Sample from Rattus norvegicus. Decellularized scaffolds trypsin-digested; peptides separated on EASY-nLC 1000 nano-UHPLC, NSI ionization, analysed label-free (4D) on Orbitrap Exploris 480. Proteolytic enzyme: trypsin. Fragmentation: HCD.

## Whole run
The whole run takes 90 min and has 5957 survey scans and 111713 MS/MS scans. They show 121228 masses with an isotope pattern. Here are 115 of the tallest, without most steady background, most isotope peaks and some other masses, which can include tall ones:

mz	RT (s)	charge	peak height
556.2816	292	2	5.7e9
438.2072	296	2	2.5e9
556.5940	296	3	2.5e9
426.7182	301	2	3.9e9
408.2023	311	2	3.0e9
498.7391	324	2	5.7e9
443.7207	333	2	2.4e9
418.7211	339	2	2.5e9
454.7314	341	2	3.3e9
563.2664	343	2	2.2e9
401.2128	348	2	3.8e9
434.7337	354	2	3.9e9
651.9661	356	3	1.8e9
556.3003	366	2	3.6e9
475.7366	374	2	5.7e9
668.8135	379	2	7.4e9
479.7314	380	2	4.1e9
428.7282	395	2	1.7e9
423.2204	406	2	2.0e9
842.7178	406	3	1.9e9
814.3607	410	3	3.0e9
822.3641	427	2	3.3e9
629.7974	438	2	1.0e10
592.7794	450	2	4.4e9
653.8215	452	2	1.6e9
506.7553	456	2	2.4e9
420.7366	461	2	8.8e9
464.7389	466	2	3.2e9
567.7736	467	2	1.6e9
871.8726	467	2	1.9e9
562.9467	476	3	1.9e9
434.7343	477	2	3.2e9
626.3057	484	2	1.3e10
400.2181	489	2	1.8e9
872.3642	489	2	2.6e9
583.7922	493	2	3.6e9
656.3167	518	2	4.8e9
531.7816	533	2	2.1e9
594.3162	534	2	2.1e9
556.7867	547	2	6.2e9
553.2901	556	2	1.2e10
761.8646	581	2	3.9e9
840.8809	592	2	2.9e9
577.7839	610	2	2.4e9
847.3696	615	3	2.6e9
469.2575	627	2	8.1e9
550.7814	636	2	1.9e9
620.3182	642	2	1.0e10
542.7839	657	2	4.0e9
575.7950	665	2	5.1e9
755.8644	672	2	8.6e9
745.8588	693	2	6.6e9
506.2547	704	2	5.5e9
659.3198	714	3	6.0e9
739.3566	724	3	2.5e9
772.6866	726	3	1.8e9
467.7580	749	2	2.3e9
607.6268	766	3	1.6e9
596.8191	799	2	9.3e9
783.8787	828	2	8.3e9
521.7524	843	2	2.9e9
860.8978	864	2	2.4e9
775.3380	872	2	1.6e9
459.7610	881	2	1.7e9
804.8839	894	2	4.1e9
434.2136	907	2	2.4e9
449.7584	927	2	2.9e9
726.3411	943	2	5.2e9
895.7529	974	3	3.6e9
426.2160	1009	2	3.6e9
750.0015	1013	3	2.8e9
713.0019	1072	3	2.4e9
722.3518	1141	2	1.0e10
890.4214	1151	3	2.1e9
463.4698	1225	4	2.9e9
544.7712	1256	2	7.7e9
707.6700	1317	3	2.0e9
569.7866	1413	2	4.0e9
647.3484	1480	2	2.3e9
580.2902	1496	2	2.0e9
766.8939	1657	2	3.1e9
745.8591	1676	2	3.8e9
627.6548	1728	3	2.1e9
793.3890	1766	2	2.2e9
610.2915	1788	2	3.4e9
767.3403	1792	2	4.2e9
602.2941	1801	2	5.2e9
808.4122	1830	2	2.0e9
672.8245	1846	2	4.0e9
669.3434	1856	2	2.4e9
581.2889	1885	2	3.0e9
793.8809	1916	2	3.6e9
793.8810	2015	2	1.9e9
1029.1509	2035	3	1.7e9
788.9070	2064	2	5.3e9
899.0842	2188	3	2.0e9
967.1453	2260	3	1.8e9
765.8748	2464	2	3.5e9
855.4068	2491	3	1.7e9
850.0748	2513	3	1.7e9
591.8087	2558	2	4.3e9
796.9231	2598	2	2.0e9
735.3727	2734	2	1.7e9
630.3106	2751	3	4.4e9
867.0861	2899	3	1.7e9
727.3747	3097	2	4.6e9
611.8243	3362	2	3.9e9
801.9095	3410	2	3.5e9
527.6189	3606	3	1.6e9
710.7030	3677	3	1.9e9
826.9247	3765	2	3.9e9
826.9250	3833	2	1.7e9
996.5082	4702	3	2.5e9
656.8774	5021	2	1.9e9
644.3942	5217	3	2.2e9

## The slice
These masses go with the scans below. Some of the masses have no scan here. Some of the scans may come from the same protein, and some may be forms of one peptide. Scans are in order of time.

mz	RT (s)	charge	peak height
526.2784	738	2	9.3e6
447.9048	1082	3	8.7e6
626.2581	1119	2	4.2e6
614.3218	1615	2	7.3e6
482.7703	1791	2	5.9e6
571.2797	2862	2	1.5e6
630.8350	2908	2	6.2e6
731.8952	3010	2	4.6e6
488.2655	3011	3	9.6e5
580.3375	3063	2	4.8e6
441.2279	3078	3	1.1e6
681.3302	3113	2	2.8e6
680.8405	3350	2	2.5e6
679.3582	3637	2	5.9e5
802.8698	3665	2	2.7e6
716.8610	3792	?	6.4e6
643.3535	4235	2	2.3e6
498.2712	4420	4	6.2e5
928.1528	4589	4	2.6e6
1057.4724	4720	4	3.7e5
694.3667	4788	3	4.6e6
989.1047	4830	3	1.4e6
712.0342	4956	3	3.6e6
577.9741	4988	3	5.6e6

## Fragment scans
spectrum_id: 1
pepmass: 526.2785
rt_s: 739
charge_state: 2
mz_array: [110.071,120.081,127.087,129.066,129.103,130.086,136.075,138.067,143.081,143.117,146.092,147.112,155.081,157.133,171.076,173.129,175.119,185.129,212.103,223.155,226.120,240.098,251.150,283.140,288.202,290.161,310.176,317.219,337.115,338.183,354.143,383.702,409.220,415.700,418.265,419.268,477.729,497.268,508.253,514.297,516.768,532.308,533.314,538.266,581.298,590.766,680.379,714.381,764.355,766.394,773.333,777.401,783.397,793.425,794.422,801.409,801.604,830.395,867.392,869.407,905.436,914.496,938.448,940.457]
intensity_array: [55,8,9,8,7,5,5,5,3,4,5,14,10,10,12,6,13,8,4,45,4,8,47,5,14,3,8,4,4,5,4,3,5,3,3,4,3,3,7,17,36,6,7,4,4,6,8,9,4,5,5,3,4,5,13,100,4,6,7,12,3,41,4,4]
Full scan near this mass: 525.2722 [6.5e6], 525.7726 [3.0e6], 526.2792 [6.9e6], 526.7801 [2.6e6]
Peak assignments:
- 175.119: y1+
- 288.202: y2+
- 514.297: y4+
- 714.381: y6+
- 801.409: y7+
- 914.496: y8+
- 251.150: b2+
- 338.183: b3+
- 409.220: b4+
- 538.266: b5+
- 764.355: b7+
- 497.268: y4-NH3+
- 783.397: y7-H2O+
- 223.155: a2+
- 110.071: H immonium
Match: HLSAEPELR
Chance of being right: 0.99

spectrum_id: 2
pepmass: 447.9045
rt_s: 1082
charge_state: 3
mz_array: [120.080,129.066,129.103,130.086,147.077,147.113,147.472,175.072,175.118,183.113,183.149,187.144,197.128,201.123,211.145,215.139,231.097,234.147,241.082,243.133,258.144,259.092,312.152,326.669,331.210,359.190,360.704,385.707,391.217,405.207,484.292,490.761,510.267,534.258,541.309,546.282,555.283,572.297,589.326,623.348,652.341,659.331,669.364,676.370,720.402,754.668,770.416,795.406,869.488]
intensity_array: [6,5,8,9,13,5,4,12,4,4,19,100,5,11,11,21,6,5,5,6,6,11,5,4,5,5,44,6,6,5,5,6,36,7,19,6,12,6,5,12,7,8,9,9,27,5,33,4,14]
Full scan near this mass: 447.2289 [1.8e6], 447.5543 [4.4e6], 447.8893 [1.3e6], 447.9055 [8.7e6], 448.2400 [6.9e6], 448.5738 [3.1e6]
Peak assignments:
- 147.113: y1+
- 484.292: y4+
- 541.309: y5+
- 669.364: y6+
- 770.416: y7+
- 385.707: y7++
- 869.488: y8+
- 215.139: b2+
- 572.297: b5+
- 129.103: y1-H2O+
- 130.086: y1-NH3+
- 652.341: y6-NH3+
- 326.669: y6-NH3++
- 490.761: y9-H2O++
- 555.283: y10-H2O++
- 197.128: b2-H2O+
- 187.144: a2+
- 183.113: internal-VT-H2O
- 201.123: internal-VT
- 231.097: internal-EE-CO
- 241.082: internal-EE-H2O
- 243.133: internal-LE
- 259.092: internal-EE
Match: TLEEVTQGHSLK
Chance of being right: 0.99

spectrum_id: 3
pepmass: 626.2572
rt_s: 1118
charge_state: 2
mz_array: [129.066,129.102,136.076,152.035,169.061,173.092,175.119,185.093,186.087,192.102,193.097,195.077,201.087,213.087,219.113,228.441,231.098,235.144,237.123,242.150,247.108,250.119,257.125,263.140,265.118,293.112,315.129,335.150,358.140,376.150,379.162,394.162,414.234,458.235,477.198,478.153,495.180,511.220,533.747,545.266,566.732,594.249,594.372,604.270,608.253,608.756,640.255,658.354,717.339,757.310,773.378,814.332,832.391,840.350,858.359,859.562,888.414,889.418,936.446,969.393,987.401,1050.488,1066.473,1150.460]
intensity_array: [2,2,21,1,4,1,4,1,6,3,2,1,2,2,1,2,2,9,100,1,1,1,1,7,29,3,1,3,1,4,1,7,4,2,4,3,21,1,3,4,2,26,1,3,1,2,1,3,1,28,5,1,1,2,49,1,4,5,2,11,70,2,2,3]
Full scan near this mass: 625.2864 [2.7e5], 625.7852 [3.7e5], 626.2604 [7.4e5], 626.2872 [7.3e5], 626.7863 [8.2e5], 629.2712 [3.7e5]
Peak assignments:
- 175.119: y1+
- 335.150: y2+
- 495.180: y3+
- 594.249: y4+
- 757.310: y5+
- 379.162: y5++
- 858.359: y6+
- 987.401: y7+
- 1150.460: y8+
- 265.118: b2+
- 394.162: b3+
- 478.153: y3-NH3+
- 840.350: y6-H2O+
- 969.393: y7-H2O+
- 566.732: y8-H2O++
- 247.108: b2-H2O+
- 376.150: b3-H2O+
- 477.198: b4-H2O+
- 640.255: b5-H2O+
- 237.123: a2+
- 213.087: internal-ET-H2O
- 231.098: internal-ET
- 235.144: internal-YV-CO
- 263.140: internal-YV
- 293.112: internal-YE
- 136.076: Y immonium
Match: TYETYVC(cam)C(cam)R
Chance of being right: 0.99
Likely co-fragmented peptide: AENYDISPADR [z=2] - b2+ 201.087, b3+ 315.129, y4+ 458.235, y5+ 545.266, y6+ 658.354, y7+ 773.378, y8+ 936.446, y9+ 1050.488

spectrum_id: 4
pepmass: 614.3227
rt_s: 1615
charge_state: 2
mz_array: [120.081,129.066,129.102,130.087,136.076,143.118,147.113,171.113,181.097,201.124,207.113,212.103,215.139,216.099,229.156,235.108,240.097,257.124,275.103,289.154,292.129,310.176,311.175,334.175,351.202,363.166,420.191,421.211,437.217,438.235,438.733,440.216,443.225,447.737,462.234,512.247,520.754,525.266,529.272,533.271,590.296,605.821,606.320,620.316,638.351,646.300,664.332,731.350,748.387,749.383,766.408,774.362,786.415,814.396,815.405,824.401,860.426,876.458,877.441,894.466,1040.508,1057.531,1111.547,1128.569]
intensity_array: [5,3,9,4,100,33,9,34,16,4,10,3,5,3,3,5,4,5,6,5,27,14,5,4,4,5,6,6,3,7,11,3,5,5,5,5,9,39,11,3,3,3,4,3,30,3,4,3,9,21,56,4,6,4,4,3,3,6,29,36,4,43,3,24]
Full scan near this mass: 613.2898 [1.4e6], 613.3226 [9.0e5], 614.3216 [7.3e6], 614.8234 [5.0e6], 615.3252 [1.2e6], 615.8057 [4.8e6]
Peak assignments:
- 147.113: y1+
- 310.176: y2+
- 438.235: y3+
- 525.266: y4+
- 638.351: y5+
- 766.408: y6+
- 894.466: y7+
- 447.737: y7++
- 1057.531: y8+
- 529.272: y8++
- 1128.569: y9+
- 171.113: b2+
- 334.175: b3+
- 462.234: b4+
- 590.296: b5+
- 129.102: y1-H2O+
- 130.087: y1-NH3+
- 421.211: y3-NH3+
- 749.383: y6-NH3+
- 876.458: y7-H2O+
- 877.441: y7-NH3+
- 438.733: y7-H2O++
- 1040.508: y8-NH3+
- 520.754: y8-NH3++
- 1111.547: y9-NH3+
- 143.118: a2+
- 201.124: internal-LS
- 207.113: internal-AY-CO
- 216.099: internal-SQ
- 235.108: internal-AY
- 257.124: internal-QQ
- 292.129: internal-YQ
- 363.166: internal-AYQ
- 420.191: internal-YQQ
- 533.271: internal-YQQL
- 136.076: Y immonium
Match: VAYQQLSQYK
Chance of being right: 0.99

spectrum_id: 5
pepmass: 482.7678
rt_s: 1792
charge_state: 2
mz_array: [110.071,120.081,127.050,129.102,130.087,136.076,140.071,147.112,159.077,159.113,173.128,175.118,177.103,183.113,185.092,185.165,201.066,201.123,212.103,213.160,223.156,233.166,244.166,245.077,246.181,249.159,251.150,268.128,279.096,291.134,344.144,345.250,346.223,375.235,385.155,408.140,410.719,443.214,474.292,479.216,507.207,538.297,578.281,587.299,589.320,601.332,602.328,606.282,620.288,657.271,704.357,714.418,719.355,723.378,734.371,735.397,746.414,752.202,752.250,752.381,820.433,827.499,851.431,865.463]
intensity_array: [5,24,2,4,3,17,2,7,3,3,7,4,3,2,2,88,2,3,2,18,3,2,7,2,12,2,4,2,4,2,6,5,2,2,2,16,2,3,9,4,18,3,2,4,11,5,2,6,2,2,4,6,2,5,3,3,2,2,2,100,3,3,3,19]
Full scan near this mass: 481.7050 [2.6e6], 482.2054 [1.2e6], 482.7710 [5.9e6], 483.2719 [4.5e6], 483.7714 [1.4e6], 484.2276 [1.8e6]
Peak assignments:
- 147.112: y1+
- 246.181: y2+
- 345.250: y3+
- 474.292: y4+
- 589.320: y5+
- 752.381: y6+
- 865.463: y7+
- 213.160: b2+
- 620.288: b5+
- 719.355: b6+
- 129.102: y1-H2O+
- 130.087: y1-NH3+
- 734.371: y6-H2O+
- 185.165: a2+
- 245.077: internal-DE
- 279.096: internal-YD
- 344.144: internal-DEV
- 408.140: internal-YDE
- 443.214: internal-DEVV
- 507.207: internal-YDEV
- 136.076: Y immonium
Match: VIYDEVVK
Chance of being right: 0.90

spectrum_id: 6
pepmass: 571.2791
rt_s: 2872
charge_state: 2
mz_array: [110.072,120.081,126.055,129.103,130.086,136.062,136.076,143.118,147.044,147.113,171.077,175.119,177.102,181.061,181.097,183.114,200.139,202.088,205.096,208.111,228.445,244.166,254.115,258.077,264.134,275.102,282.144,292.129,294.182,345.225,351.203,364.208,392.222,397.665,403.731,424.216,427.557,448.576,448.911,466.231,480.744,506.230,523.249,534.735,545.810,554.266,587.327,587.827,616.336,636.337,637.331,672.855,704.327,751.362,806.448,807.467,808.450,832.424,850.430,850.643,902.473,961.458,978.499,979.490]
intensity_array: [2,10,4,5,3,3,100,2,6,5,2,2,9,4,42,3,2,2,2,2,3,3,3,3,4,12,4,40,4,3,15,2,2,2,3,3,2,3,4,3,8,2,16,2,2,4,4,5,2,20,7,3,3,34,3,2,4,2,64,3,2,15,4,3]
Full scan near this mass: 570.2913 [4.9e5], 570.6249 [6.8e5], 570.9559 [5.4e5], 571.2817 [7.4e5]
Peak assignments:
- 147.113: y1+
- 294.182: y2+
- 351.203: y3+
- 466.231: y4+
- 523.249: y5+
- 636.337: y6+
- 751.362: y7+
- 850.430: y8+
- 978.499: y9+
- 292.129: b2+
- 506.230: b4+
- 129.103: y1-H2O+
- 130.086: y1-NH3+
- 832.424: y8-H2O+
- 961.458: y9-NH3+
- 480.744: y9-H2O++
- 275.102: b2-NH3+
- 264.134: a2+
- 177.102: internal-GF-CO
- 205.096: internal-GF
- 120.081: F immonium
- 136.076: Y immonium
Match: YQVDLGDGFK
Chance of being right: 0.99

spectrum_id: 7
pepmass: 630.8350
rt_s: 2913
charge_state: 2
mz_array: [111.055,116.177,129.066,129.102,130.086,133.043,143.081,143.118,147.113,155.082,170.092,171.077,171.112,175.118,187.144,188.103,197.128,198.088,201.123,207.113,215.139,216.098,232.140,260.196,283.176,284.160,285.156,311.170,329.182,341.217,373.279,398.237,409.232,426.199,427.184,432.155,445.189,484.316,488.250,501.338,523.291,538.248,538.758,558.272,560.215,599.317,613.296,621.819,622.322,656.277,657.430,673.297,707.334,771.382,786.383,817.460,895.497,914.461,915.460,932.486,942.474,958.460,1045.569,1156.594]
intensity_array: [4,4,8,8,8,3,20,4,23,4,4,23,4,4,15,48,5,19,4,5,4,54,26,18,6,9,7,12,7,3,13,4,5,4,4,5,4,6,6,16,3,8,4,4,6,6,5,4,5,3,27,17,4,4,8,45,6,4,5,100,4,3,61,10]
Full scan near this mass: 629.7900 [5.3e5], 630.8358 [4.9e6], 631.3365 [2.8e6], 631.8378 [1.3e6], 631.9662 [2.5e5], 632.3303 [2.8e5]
Peak assignments:
- 147.113: y1+
- 260.196: y2+
- 373.279: y3+
- 501.338: y4+
- 657.430: y6+
- 817.460: y7+
- 409.232: y7++
- 932.486: y8+
- 1045.569: y9+
- 523.291: y9++
- 216.098: b2+
- 329.182: b3+
- 129.102: y1-H2O+
- 130.086: y1-NH3+
- 484.316: y4-NH3+
- 915.460: y8-NH3+
- 198.088: b2-H2O+
- 311.170: b3-H2O+
- 426.199: b4-H2O+
- 427.184: b4-NH3+
- 188.103: a2+
- 622.322: precursor-NH3++
- 187.144: internal-TL-CO
- 197.128: internal-TL-H2O
- 215.139: internal-TL
- 285.156: internal-GVQ
- 341.217: internal-VQI
- 398.237: internal-GVQI
- 432.155: internal-DC(cam)GV
- 445.189: internal-C(cam)GVQ
- 133.043: C(cam) immonium
Match: NTLDC(cam)GVQILK
Chance of being right: 0.99

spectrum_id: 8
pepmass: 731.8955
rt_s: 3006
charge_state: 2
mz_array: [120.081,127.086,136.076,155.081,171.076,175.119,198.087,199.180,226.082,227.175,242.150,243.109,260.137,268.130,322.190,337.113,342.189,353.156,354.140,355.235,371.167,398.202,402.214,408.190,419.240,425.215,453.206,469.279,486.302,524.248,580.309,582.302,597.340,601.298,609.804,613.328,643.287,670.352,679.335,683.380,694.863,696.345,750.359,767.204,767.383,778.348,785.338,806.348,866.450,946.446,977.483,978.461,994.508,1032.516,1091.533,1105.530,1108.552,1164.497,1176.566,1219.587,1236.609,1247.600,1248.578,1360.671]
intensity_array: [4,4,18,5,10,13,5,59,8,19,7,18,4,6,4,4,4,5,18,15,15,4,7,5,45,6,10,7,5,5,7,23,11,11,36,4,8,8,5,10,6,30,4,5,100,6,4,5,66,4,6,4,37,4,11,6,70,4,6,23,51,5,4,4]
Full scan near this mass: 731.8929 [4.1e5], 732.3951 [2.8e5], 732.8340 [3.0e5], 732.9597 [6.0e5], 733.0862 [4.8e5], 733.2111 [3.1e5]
Peak assignments:
- 175.119: y1+
- 322.190: y2+
- 419.240: y3+
- 582.302: y4+
- 696.345: y5+
- 767.383: y6+
- 866.450: y7+
- 994.508: y8+
- 1108.552: y9+
- 1236.609: y10+
- 227.175: b2+
- 355.235: b3+
- 469.279: b4+
- 597.340: b5+
- 402.214: y3-NH3+
- 750.359: y6-NH3+
- 425.215: y7-NH3++
- 977.483: y8-NH3+
- 1091.533: y9-NH3+
- 1219.587: y10-NH3+
- 580.309: b5-NH3+
- 199.180: a2+
- 242.150: internal-IQ
- 243.109: internal-QN
- 371.167: internal-QNQ
- 408.190: internal-YPF
- 120.081: F immonium
- 136.076: Y immonium
Match: LIQNQVANYPFR
Chance of being right: 0.99

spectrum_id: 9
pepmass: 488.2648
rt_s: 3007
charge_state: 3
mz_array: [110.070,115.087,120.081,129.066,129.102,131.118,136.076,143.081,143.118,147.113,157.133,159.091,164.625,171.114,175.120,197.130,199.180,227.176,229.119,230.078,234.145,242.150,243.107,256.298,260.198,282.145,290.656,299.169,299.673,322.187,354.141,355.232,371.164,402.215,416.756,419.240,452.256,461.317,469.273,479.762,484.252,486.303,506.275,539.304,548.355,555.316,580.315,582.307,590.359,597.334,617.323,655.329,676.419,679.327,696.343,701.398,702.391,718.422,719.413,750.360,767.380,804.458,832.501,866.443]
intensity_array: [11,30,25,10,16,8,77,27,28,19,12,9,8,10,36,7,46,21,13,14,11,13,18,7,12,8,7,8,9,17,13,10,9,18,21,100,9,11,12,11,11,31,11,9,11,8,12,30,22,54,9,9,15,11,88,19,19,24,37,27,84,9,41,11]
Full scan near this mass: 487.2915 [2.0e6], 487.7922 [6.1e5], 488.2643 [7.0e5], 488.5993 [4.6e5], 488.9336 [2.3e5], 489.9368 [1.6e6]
The same neutral mass as scan 8, in a different charge state and at about the same time. Shared peaks include scan 8's b5+, y1+, y2+, y3+, y4+, y5+, y6+ and y7+.
Peak assignments:
- 175.120: y1+
- 322.187: y2+
- 419.240: y3+
- 582.307: y4+
- 696.343: y5+
- 767.380: y6+
- 866.443: y7+
- 227.176: b2+
- 355.232: b3+
- 469.273: b4+
- 597.334: b5+
- 402.215: y3-NH3+
- 679.327: y5-NH3+
- 750.360: y6-NH3+
- 452.256: b4-NH3+
- 580.315: b5-NH3+
- 199.180: a2+
- 143.118: internal-VA-CO
- 171.114: internal-VA
- 242.150: internal-IQ
- 243.107: internal-QN
- 299.169: internal-QVA
- 371.164: internal-QNQ
- 484.252: internal-IQNQ
- 120.081: F immonium
- 136.076: Y immonium
Match: LIQNQVANYPFR
Chance of being right: 0.99

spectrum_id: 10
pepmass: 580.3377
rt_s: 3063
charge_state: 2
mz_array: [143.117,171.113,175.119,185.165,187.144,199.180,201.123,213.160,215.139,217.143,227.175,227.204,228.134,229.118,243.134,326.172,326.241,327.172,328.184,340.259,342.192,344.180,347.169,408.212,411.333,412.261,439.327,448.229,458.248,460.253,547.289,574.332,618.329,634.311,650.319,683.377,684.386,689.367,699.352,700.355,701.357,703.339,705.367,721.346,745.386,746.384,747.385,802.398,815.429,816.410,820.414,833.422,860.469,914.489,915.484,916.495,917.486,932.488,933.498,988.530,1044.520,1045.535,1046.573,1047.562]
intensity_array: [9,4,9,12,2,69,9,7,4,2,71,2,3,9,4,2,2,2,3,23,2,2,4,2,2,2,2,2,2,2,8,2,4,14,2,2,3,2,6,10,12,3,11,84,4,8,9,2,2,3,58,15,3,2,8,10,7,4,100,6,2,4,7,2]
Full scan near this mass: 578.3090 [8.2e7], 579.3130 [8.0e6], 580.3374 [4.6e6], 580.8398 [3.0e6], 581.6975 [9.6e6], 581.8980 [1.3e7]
Peak assignments:
- 175.119: y1+
- 347.169: y3+
- 460.253: y4+
- 634.311: y6+
- 721.346: y7+
- 820.414: y8+
- 933.498: y9+
- 1046.573: y10+
- 227.175: b2+
- 340.259: b3+
- 439.327: b4+
- 703.339: y7-H2O+
- 802.398: y8-H2O+
- 915.484: y9-H2O+
- 458.248: y9-H2O++
- 199.180: a2+
- 411.333: a4+
- 143.117: internal-LG-CO
- 171.113: internal-LG
- 185.165: internal-LV-CO
- 201.123: internal-SL
- 213.160: internal-LV
- 326.241: internal-ILV
Match: IILVSSSLGDR
Chance of being right: 0.99

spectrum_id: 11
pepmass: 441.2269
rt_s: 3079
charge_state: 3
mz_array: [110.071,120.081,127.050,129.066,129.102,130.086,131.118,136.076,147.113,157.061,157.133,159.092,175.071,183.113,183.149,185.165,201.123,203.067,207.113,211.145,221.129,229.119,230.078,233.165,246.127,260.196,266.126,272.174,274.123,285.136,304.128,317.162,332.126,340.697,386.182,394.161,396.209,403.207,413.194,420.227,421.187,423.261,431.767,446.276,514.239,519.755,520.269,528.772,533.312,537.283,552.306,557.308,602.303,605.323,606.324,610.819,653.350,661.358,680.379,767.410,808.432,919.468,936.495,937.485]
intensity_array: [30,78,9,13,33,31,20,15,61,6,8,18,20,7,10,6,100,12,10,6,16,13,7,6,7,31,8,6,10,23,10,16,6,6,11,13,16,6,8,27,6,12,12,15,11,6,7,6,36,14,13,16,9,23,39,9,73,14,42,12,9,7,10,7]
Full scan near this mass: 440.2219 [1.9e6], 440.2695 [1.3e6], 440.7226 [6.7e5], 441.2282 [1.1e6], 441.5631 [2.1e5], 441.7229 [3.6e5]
Peak assignments:
- 147.113: y1+
- 260.196: y2+
- 446.276: y3+
- 661.358: y5+
- 808.432: y6+
- 936.495: y7+
- 537.283: y8++
- 610.819: y9++
- 386.182: b3+
- 514.239: b4+
- 129.102: y1-H2O+
- 130.086: y1-NH3+
- 557.308: y4-NH3+
- 396.209: y6-NH3++
- 919.468: y7-NH3+
- 528.772: y8-NH3++
- 602.303: y9-NH3++
- 221.129: a2+
- 413.194: internal-FHQ
- 110.071: H immonium
- 120.081: F immonium
- 159.092: W immonium
Match: TFHQFSQWLK
Chance of being right: 0.99

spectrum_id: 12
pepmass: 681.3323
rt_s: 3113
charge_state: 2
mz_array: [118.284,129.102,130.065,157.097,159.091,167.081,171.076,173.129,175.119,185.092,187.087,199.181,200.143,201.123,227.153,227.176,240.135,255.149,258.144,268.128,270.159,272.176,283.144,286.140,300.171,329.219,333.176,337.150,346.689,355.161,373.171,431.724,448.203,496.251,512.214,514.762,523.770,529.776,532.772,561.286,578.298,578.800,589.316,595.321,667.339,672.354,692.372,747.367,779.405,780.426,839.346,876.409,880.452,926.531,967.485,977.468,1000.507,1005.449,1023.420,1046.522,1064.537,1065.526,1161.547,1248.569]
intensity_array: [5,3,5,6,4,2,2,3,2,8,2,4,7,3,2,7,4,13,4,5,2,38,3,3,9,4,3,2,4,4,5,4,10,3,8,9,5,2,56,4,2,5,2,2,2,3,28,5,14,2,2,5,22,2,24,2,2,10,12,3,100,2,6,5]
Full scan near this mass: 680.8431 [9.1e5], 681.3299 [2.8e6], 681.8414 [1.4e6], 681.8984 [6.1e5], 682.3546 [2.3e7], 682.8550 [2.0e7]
Peak assignments:
- 333.176: y3+
- 448.203: y4+
- 561.286: y5+
- 747.367: y6+
- 876.409: y7+
- 1005.449: y8+
- 1161.547: y10+
- 1248.569: y11+
- 201.123: b2+
- 258.144: b3+
- 129.102: y1-H2O+
- 240.135: b3-H2O+
- 173.129: a2+
- 159.091: W immonium
Match: LSGVEEWIN(deam)GEK
Chance of being right: 0.90

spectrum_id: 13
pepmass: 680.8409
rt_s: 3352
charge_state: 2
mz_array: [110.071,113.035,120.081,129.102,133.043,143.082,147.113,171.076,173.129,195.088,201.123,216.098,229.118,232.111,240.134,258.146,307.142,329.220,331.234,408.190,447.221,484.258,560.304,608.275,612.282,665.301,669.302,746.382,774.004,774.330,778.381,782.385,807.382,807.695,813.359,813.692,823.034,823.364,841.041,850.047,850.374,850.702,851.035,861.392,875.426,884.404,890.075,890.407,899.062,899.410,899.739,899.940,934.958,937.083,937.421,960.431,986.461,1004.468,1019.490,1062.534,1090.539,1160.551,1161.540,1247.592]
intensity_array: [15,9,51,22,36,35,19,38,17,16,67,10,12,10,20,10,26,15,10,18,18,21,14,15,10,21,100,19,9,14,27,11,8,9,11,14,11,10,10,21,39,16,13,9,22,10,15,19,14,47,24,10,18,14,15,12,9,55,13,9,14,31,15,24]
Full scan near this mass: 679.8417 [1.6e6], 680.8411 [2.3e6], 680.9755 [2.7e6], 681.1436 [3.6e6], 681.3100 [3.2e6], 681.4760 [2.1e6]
Against scan 12, the neutral mass is about 0.98 Da lighter. Shared peaks include scan 12's b2+ and b3+. Shifted by that mass: scan 12's y4+ to 447.221, y5+ to 560.304, y6+ to 746.382, y7+ to 875.426, y8+ to 1004.468.
Peak assignments:
- 147.113: y1+
- 447.221: y4+
- 560.304: y5+
- 746.382: y6+
- 875.426: y7+
- 1004.468: y8+
- 1160.551: y10+
- 1247.592: y11+
- 201.123: b2+
- 258.146: b3+
- 129.102: y1-H2O+
- 986.461: y8-H2O+
- 240.134: b3-H2O+
- 173.129: a2+
Match: LSGVEEWINGEK
Chance of being right: 0.99

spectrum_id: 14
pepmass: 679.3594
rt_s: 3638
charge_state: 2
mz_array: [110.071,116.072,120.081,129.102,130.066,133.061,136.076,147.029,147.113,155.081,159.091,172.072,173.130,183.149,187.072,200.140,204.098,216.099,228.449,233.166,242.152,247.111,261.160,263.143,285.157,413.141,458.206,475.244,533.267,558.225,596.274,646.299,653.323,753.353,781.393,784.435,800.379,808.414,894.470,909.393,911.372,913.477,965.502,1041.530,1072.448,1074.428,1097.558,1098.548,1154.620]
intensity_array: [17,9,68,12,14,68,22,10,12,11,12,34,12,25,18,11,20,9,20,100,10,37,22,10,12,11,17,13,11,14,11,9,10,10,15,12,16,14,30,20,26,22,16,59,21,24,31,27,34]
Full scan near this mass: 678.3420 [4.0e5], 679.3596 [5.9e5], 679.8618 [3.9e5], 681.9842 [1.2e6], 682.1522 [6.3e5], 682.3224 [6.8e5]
Peak assignments:
- 133.061: y1+
- 204.098: y2+
- 1097.558: y10+
- 261.160: b2+
- 913.477: b8+
- 1041.530: b9+
- 1154.620: b10+
- 187.072: y2-NH3+
- 233.166: a2+
- 242.152: internal-LQ
- 110.071: H immonium
- 120.081: F immonium
Match: LFSSVEHLQLAN
Chance of being right: 0.99

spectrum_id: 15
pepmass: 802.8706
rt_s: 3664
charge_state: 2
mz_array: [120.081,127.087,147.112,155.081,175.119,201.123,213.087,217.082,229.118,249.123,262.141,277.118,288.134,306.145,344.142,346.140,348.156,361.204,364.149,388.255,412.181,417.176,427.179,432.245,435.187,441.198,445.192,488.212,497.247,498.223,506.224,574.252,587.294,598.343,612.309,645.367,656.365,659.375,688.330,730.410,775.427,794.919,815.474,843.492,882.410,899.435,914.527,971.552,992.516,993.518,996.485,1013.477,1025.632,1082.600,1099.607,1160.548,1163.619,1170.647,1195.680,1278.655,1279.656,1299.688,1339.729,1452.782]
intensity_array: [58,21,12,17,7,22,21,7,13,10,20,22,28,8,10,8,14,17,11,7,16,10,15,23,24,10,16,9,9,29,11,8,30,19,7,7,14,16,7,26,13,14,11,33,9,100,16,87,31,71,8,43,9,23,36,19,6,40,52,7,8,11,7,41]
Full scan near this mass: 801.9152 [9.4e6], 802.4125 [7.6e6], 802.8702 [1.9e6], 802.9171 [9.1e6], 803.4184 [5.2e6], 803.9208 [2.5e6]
Peak assignments:
- 175.119: y1+
- 587.294: y4+
- 899.435: y7+
- 1013.477: y8+
- 1160.548: y9+
- 229.118: b2+
- 344.142: b3+
- 445.192: b4+
- 882.410: y7-NH3+
- 427.179: b4-H2O+
- 574.252: b5-H2O+
- 201.123: a2+
- 346.140: internal-DTF-H2O
- 364.149: internal-DTF
- 120.081: F immonium
Match: DLDTFNPNTPEWR
Chance of being right: 0.99

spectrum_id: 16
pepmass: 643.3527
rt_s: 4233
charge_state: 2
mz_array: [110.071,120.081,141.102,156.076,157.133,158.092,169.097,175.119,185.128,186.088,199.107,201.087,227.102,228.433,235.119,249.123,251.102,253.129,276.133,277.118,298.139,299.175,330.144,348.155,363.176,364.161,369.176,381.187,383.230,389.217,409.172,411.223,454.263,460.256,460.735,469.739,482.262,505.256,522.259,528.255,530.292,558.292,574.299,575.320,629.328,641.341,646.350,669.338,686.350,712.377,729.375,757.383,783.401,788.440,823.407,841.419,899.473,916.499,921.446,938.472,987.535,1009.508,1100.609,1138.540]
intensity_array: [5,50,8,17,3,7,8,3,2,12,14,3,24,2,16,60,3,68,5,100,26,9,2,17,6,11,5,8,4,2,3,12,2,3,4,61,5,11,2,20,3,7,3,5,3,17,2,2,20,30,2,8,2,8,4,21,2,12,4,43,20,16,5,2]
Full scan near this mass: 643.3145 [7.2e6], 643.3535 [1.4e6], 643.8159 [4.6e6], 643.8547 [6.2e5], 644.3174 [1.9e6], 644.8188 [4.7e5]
Peak assignments:
- 175.119: y1+
- 574.299: y4+
- 788.440: y6+
- 916.499: y7+
- 987.535: y8+
- 1100.609: y9+
- 186.088: b2+
- 299.175: b3+
- 899.473: y7-NH3+
- 158.092: a2+
Match: NALAQTLNWVR
Chance of being right: 0.90

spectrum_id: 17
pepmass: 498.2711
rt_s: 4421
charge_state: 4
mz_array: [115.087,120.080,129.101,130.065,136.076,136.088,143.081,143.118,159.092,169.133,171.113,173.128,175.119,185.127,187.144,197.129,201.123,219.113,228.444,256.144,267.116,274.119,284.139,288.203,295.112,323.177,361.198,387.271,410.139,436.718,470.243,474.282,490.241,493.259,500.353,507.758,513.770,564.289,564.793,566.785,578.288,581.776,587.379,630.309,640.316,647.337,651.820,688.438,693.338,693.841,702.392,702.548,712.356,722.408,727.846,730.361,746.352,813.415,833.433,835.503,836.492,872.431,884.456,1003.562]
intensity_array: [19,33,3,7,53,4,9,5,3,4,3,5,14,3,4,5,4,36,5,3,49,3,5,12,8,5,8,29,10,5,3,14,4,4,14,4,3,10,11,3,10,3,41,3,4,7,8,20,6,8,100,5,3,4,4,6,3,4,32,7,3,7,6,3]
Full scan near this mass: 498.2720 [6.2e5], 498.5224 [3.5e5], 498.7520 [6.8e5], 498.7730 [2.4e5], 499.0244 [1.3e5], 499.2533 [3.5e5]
Peak assignments:
- 175.119: y1+
- 288.203: y2+
- 387.271: y3+
- 500.353: y4+
- 587.379: y5+
- 688.438: y6+
- 835.503: y7+
- 143.081: b2+
- 872.431: b9+
- 436.718: b9++
- 578.288: b11++
- 651.820: b12++
- 1003.562: y8-H2O+
- 693.338: b13-H2O++
- 115.087: a2+
- 120.080: F immonium
- 159.092: W immonium
- 693.841: b13-H2O++ iso1
Match: AALGPHTHSPWFTSLVLR
Chance of being right: 0.99

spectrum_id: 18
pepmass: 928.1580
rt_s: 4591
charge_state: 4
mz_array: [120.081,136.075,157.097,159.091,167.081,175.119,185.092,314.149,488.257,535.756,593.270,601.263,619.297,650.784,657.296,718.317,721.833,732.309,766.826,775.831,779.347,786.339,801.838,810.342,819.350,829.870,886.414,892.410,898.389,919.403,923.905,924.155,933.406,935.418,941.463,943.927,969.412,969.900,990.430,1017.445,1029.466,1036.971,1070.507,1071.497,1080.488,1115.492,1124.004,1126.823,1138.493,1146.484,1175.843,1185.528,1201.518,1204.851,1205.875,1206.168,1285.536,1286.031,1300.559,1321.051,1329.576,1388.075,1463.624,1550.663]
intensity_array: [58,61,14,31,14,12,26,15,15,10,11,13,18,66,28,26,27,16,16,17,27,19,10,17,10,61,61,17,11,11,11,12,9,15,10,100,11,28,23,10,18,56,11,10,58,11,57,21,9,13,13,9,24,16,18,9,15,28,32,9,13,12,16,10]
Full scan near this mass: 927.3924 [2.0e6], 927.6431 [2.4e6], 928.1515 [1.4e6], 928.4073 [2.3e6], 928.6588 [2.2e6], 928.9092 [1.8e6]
Peak assignments:
- 175.119: y1+
- 488.257: y4+
- 619.297: y5+
- 892.410: y7+
- 1029.466: y8+
- 1201.518: y10+
- 601.263: y10++
- 1329.576: y11+
- 721.833: y12++
- 779.347: y13++
- 829.870: y14++
- 886.414: y15++
- 943.927: y16++
- 1036.971: y17++
- 1080.488: y18++
- 1124.004: y19++
- 1126.823: y28+++
- 1175.843: y29+++
- 1204.851: y30+++
- 185.092: b2+
- 941.463: b8+
- 1070.507: b9+
- 535.756: b9++
- 1185.528: b10+
- 593.270: b10++
- 1300.559: b11+
- 650.784: b11++
- 1463.624: b12+
- 732.309: b12++
- 1550.663: b13+
- 775.831: b13++
- 819.350: b14++
- 969.900: b16++
- 935.418: y16-NH3++
- 1115.492: y19-NH3++
- 167.081: b2-H2O+
- 314.149: b3-H2O+
- 766.826: b13-H2O++
- 810.342: b14-H2O++
- 1017.445: b17-H2O++
- 157.097: a2+
- 923.905: precursor-NH3++++
- 120.081: F immonium
- 136.075: Y immonium
- 159.091: W immonium
- 924.155: precursor-NH3++++ iso1
Match: PSFPRPC(cam)VEDDYSSWDLTDLQGDHC(cam)IMGQQR
Chance of being right: 0.99

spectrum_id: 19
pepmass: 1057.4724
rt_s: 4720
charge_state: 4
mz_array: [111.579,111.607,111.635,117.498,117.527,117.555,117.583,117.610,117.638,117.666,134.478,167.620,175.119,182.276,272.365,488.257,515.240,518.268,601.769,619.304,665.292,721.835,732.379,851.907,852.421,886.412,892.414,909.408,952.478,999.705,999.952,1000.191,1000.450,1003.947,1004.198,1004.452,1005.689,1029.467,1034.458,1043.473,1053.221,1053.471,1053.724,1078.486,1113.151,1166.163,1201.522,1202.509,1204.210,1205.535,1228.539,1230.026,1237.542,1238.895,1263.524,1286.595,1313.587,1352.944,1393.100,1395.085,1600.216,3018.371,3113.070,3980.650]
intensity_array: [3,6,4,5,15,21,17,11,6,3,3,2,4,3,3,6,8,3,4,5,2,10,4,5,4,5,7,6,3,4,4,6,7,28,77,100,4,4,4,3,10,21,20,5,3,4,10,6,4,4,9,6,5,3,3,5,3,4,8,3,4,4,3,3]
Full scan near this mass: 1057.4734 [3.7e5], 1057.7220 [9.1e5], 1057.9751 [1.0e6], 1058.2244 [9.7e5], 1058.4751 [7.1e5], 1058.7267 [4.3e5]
Relative to scan 18, this peptide measures about 517.26 Da heavier. The peaks in common include that scan's y1+, y4+, y5+, y7+, y8+, y10+, y12++ and y15++. Moved by the same mass, divided by the ion's charge: that scan's b10++ to 851.907 (b14++ here), b11++ to 909.408 (b15++ here), b13++ to 1034.458 (b17++ here), b16++ to 1228.539 (b20++ here).
Peak assignments:
- 175.119: y1+
- 488.257: y4+
- 619.304: y5+
- 732.379: y6+
- 892.414: y7+
- 1029.467: y8+
- 515.240: y8++
- 1201.522: y10+
- 665.292: y11++
- 721.835: y12++
- 886.412: y15++
- 1205.535: y20++
- 1003.947: y33++++
- 518.268: b4+
- 851.907: b14++
- 909.408: b15++
- 1034.458: b17++
- 1228.539: b20++
- 1393.100: b23++
- 1053.221: precursor-NH3++++
- 1004.198: y33++++ iso1
- 1004.452: y33++++ iso2
- 1053.471: precursor-NH3++++ iso1
- 1053.724: precursor-NH3++++ iso2
Match: VDFRPSFPRPC(cam)VEDDYSSWDLTDLQGDHC(cam)IMGQQR
Chance of being right: 0.90

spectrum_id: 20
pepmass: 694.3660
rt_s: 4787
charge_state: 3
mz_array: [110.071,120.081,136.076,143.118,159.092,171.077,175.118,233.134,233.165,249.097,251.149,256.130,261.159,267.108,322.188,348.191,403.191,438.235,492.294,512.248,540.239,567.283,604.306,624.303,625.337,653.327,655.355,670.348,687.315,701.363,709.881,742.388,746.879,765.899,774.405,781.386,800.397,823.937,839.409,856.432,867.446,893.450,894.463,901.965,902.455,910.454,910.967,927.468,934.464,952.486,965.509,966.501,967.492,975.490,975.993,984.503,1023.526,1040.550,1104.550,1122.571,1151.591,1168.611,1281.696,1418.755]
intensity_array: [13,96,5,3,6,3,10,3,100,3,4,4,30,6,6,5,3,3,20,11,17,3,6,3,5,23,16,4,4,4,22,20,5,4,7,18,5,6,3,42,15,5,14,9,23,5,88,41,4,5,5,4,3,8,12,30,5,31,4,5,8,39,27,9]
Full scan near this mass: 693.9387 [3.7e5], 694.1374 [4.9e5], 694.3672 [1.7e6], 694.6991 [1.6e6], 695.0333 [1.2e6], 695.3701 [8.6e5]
Compared with scan 14, this peptide measures about 723.37 Da heavier. Shared peaks include that scan's b2+. Shifted by that mass: scan 14's y1+ to 856.432 (y7+ here), y2+ to 927.468 (y8+ here).
Peak assignments:
- 175.118: y1+
- 322.188: y2+
- 492.294: y4+
- 655.355: y5+
- 742.388: y6+
- 856.432: y7+
- 927.468: y8+
- 1040.550: y9+
- 1168.611: y10+
- 1281.696: y11+
- 1418.755: y12+
- 709.881: y12++
- 774.405: y13++
- 823.937: y14++
- 867.446: y15++
- 910.967: y16++
- 984.503: y17++
- 261.159: b2+
- 348.191: b3+
- 800.397: b7+
- 670.348: b12++
- 839.409: y7-NH3+
- 1151.591: y10-NH3+
- 701.363: y12-NH3++
- 901.965: y16-H2O++
- 902.455: y16-NH3++
- 975.490: y17-H2O++
- 975.993: y17-NH3++
- 1023.526: b9-H2O+
- 233.165: a2+
- 249.097: internal-EH-H2O
- 251.149: internal-HL
- 267.108: internal-EH
- 110.071: H immonium
- 120.081: F immonium
- 136.076: Y immonium
Match: LFSSVEHLQLANSYGLFR
Chance of being right: 0.99

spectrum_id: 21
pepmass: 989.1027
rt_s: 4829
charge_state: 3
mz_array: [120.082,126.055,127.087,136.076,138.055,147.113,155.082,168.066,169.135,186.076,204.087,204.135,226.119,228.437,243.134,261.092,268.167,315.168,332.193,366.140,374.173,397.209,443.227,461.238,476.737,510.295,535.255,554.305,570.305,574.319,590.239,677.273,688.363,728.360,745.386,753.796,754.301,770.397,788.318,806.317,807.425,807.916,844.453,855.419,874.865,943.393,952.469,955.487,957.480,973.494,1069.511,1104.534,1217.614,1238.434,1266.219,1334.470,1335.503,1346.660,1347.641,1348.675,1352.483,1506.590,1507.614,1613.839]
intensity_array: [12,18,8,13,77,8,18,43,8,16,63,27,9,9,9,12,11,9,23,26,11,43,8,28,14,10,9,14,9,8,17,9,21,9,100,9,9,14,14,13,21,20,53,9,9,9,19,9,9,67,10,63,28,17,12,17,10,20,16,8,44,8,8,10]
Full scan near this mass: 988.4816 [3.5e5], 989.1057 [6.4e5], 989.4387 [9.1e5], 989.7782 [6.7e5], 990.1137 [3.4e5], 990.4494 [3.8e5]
Peak assignments:
- 147.113: y1+
- 204.135: y2+
- 332.193: y3+
- 461.238: y4+
- 574.319: y5+
- 688.363: y6+
- 745.386: y7+
- 844.453: y8+
- 973.494: y9+
- 1104.534: y10+
- 1217.614: y11+
- 1346.660: y12+
- 1613.839: y15+
- 807.425: y15++
- 374.173: b4+
- 590.239: b6+
- 677.273: b7+
- 806.317: b8+
- 1238.434: b12+
- 1352.483: b13+
- 1506.590: b15+
- 315.168: y3-NH3+
- 443.227: y4-H2O+
- 728.360: y7-NH3+
- 955.487: y9-H2O+
- 855.419: y16-H2O++
- 788.318: b8-H2O+
- 1334.470: b13-H2O+
- 127.087: internal-PG-CO
- 155.082: internal-PG
- 243.134: internal-LE
- 261.092: internal-ME
- 268.167: internal-PGL
- 397.209: internal-PGLE
- 510.295: internal-PGLEL
Match: SASQDTSEN(deam)GMENPGLELMEVGNLEQGK
Chance of being right: 0.80
Alternative assignments: SASQDTSENGMEN(deam)PGLELMEVGNLEQGK (0.10)
The site of the modification is ambiguous.

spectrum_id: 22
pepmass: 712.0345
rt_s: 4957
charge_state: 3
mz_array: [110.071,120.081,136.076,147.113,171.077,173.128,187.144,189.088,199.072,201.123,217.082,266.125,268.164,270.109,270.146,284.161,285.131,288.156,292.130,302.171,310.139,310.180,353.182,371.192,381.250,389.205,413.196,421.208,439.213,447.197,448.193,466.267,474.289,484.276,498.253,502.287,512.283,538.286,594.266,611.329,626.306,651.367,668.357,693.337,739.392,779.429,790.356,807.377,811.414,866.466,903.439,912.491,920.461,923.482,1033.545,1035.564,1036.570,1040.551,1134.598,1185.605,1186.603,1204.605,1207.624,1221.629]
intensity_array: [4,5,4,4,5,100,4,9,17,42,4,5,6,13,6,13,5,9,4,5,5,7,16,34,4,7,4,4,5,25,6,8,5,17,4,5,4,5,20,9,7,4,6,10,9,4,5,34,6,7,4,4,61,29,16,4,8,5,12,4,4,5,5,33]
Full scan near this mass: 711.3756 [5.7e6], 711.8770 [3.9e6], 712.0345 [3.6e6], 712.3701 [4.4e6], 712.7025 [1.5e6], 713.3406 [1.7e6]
Peak assignments:
- 147.113: y1+
- 310.180: y2+
- 439.213: y3+
- 538.286: y4+
- 651.367: y5+
- 779.429: y6+
- 866.466: y7+
- 923.482: y8+
- 1036.570: y9+
- 1207.624: y11+
- 217.082: b2+
- 668.357: b7+
- 421.208: y3-H2O+
- 199.072: b2-H2O+
- 270.109: b3-H2O+
- 189.088: a2+
- 136.076: Y immonium
Match: DTAPGLIMGAGNLGSQLVEYK
Chance of being right: 0.99

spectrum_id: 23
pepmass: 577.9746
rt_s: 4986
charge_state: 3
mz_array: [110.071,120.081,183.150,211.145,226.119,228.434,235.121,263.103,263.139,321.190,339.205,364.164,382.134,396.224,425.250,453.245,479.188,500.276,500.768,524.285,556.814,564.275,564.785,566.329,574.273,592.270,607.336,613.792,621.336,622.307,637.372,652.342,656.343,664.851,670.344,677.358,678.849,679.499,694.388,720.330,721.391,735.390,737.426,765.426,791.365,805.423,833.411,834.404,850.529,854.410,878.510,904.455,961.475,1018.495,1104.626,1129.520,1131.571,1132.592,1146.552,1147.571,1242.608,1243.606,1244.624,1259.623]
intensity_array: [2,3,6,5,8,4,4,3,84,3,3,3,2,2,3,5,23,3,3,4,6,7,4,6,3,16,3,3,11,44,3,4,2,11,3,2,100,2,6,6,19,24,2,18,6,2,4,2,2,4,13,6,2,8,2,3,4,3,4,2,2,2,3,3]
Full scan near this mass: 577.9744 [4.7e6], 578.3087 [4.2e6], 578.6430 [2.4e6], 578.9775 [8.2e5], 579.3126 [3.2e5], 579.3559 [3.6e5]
Peak assignments:
- 263.139: y2+
- 854.410: y7+
- 211.145: b2+
- 339.205: b3+
- 396.224: b4+
- 453.245: b5+
- 566.329: b6+
- 637.372: b7+
- 694.388: b8+
- 765.426: b9+
- 878.510: b10+
- 556.814: b12++
- 621.336: b13++
- 678.849: b14++
- 735.390: b15++
- 321.190: b3-H2O+
- 677.358: b8-NH3+
- 183.150: a2+
- 425.250: a5+
- 737.426: a9+
- 226.119: internal-PQ
- 235.121: internal-PH
- 364.164: internal-PHE
- 382.134: internal-HED
- 479.188: internal-PHED
- 524.285: internal-PQGGLA
- 592.270: internal-PHEDL
- 110.071: H immonium
- 120.081: F immonium
Match: IPQGGLAGALPHEDLPF
Chance of being right: 0.98

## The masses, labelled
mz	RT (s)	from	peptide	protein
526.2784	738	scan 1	HLSAEPELR	Lmf2
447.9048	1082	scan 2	TLEEVTQGHSLK	Slc28a2
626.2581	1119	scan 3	TYETYVC(cam)C(cam)R	Slc28a2
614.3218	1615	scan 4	VAYQQLSQYK	Slc28a2
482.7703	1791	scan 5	VIYDEVVK	Slc25a1
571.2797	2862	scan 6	YQVDLGDGFK	Sorcs2
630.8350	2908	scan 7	NTLDC(cam)GVQILK	Slc25a1
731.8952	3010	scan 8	LIQNQVANYPFR	Lmf2
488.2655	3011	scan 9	LIQNQVANYPFR	Lmf2
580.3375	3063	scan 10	IILVSSSLGDR	Sorcs2
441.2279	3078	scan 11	TFHQFSQWLK	Lmf2
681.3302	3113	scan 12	LSGVEEWIN(deam)GEK	Slc28a2
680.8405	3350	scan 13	LSGVEEWINGEK	Slc28a2
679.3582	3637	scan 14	LFSSVEHLQLAN	Lmf2
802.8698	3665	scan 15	DLDTFNPNTPEWR	Sorcs2
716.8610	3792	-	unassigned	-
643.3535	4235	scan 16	NALAQTLNWVR	Lmf2
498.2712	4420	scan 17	AALGPHTHSPWFTSLVLR	Lmf2
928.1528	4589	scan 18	PSFPRPC(cam)VEDDYSSWDLTDLQGDHC(cam)IMGQQR	Sorcs2
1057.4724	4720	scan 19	VDFRPSFPRPC(cam)VEDDYSSWDLTDLQGDHC(cam)IMGQQR	Sorcs2
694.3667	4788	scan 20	LFSSVEHLQLANSYGLFR	Lmf2
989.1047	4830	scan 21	SASQDTSEN(deam)GMENPGLELMEVGNLEQGK (site uncertain)	Slc28a2
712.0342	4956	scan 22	DTAPGLIMGAGNLGSQLVEYK	Sorcs2
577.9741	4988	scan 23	IPQGGLAGALPHEDLPF	Lmf2

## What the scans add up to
- Scans 1, 8, 9, 11, 14, 16, 17, 20 and 23: 8 peptides of Lipase maturation factor 2 (Lmf2, A1L1J9). These scans cover residues 151-167, 289-297, 352-361, 438-455, 510-527, 538-549 and 616-626 of its 702 residues.
- Scans 2, 3, 4, 12, 13 and 21: 5 peptides of Sodium/nucleoside cotransporter 2 (Slc28a2, Q62773). These scans cover residues 9-48, 495-504, 508-519 and 608-616 of its 659 residues.
- Scans 5 and 7: 2 peptides of Tricarboxylate transport protein, mitochondrial (Slc25a1, P32089). These scans cover residues 258-268 and 295-302 of its 311 residues.
- Scans 6, 10, 15, 18, 19 and 22: 6 peptides of Sortilin-related VPS10 domain containing receptor 2 (Sorcs2, D3ZW09). These scans cover residues 217-227, 526-546, 644-678, 821-830 and 974-986 of its 1164 residues.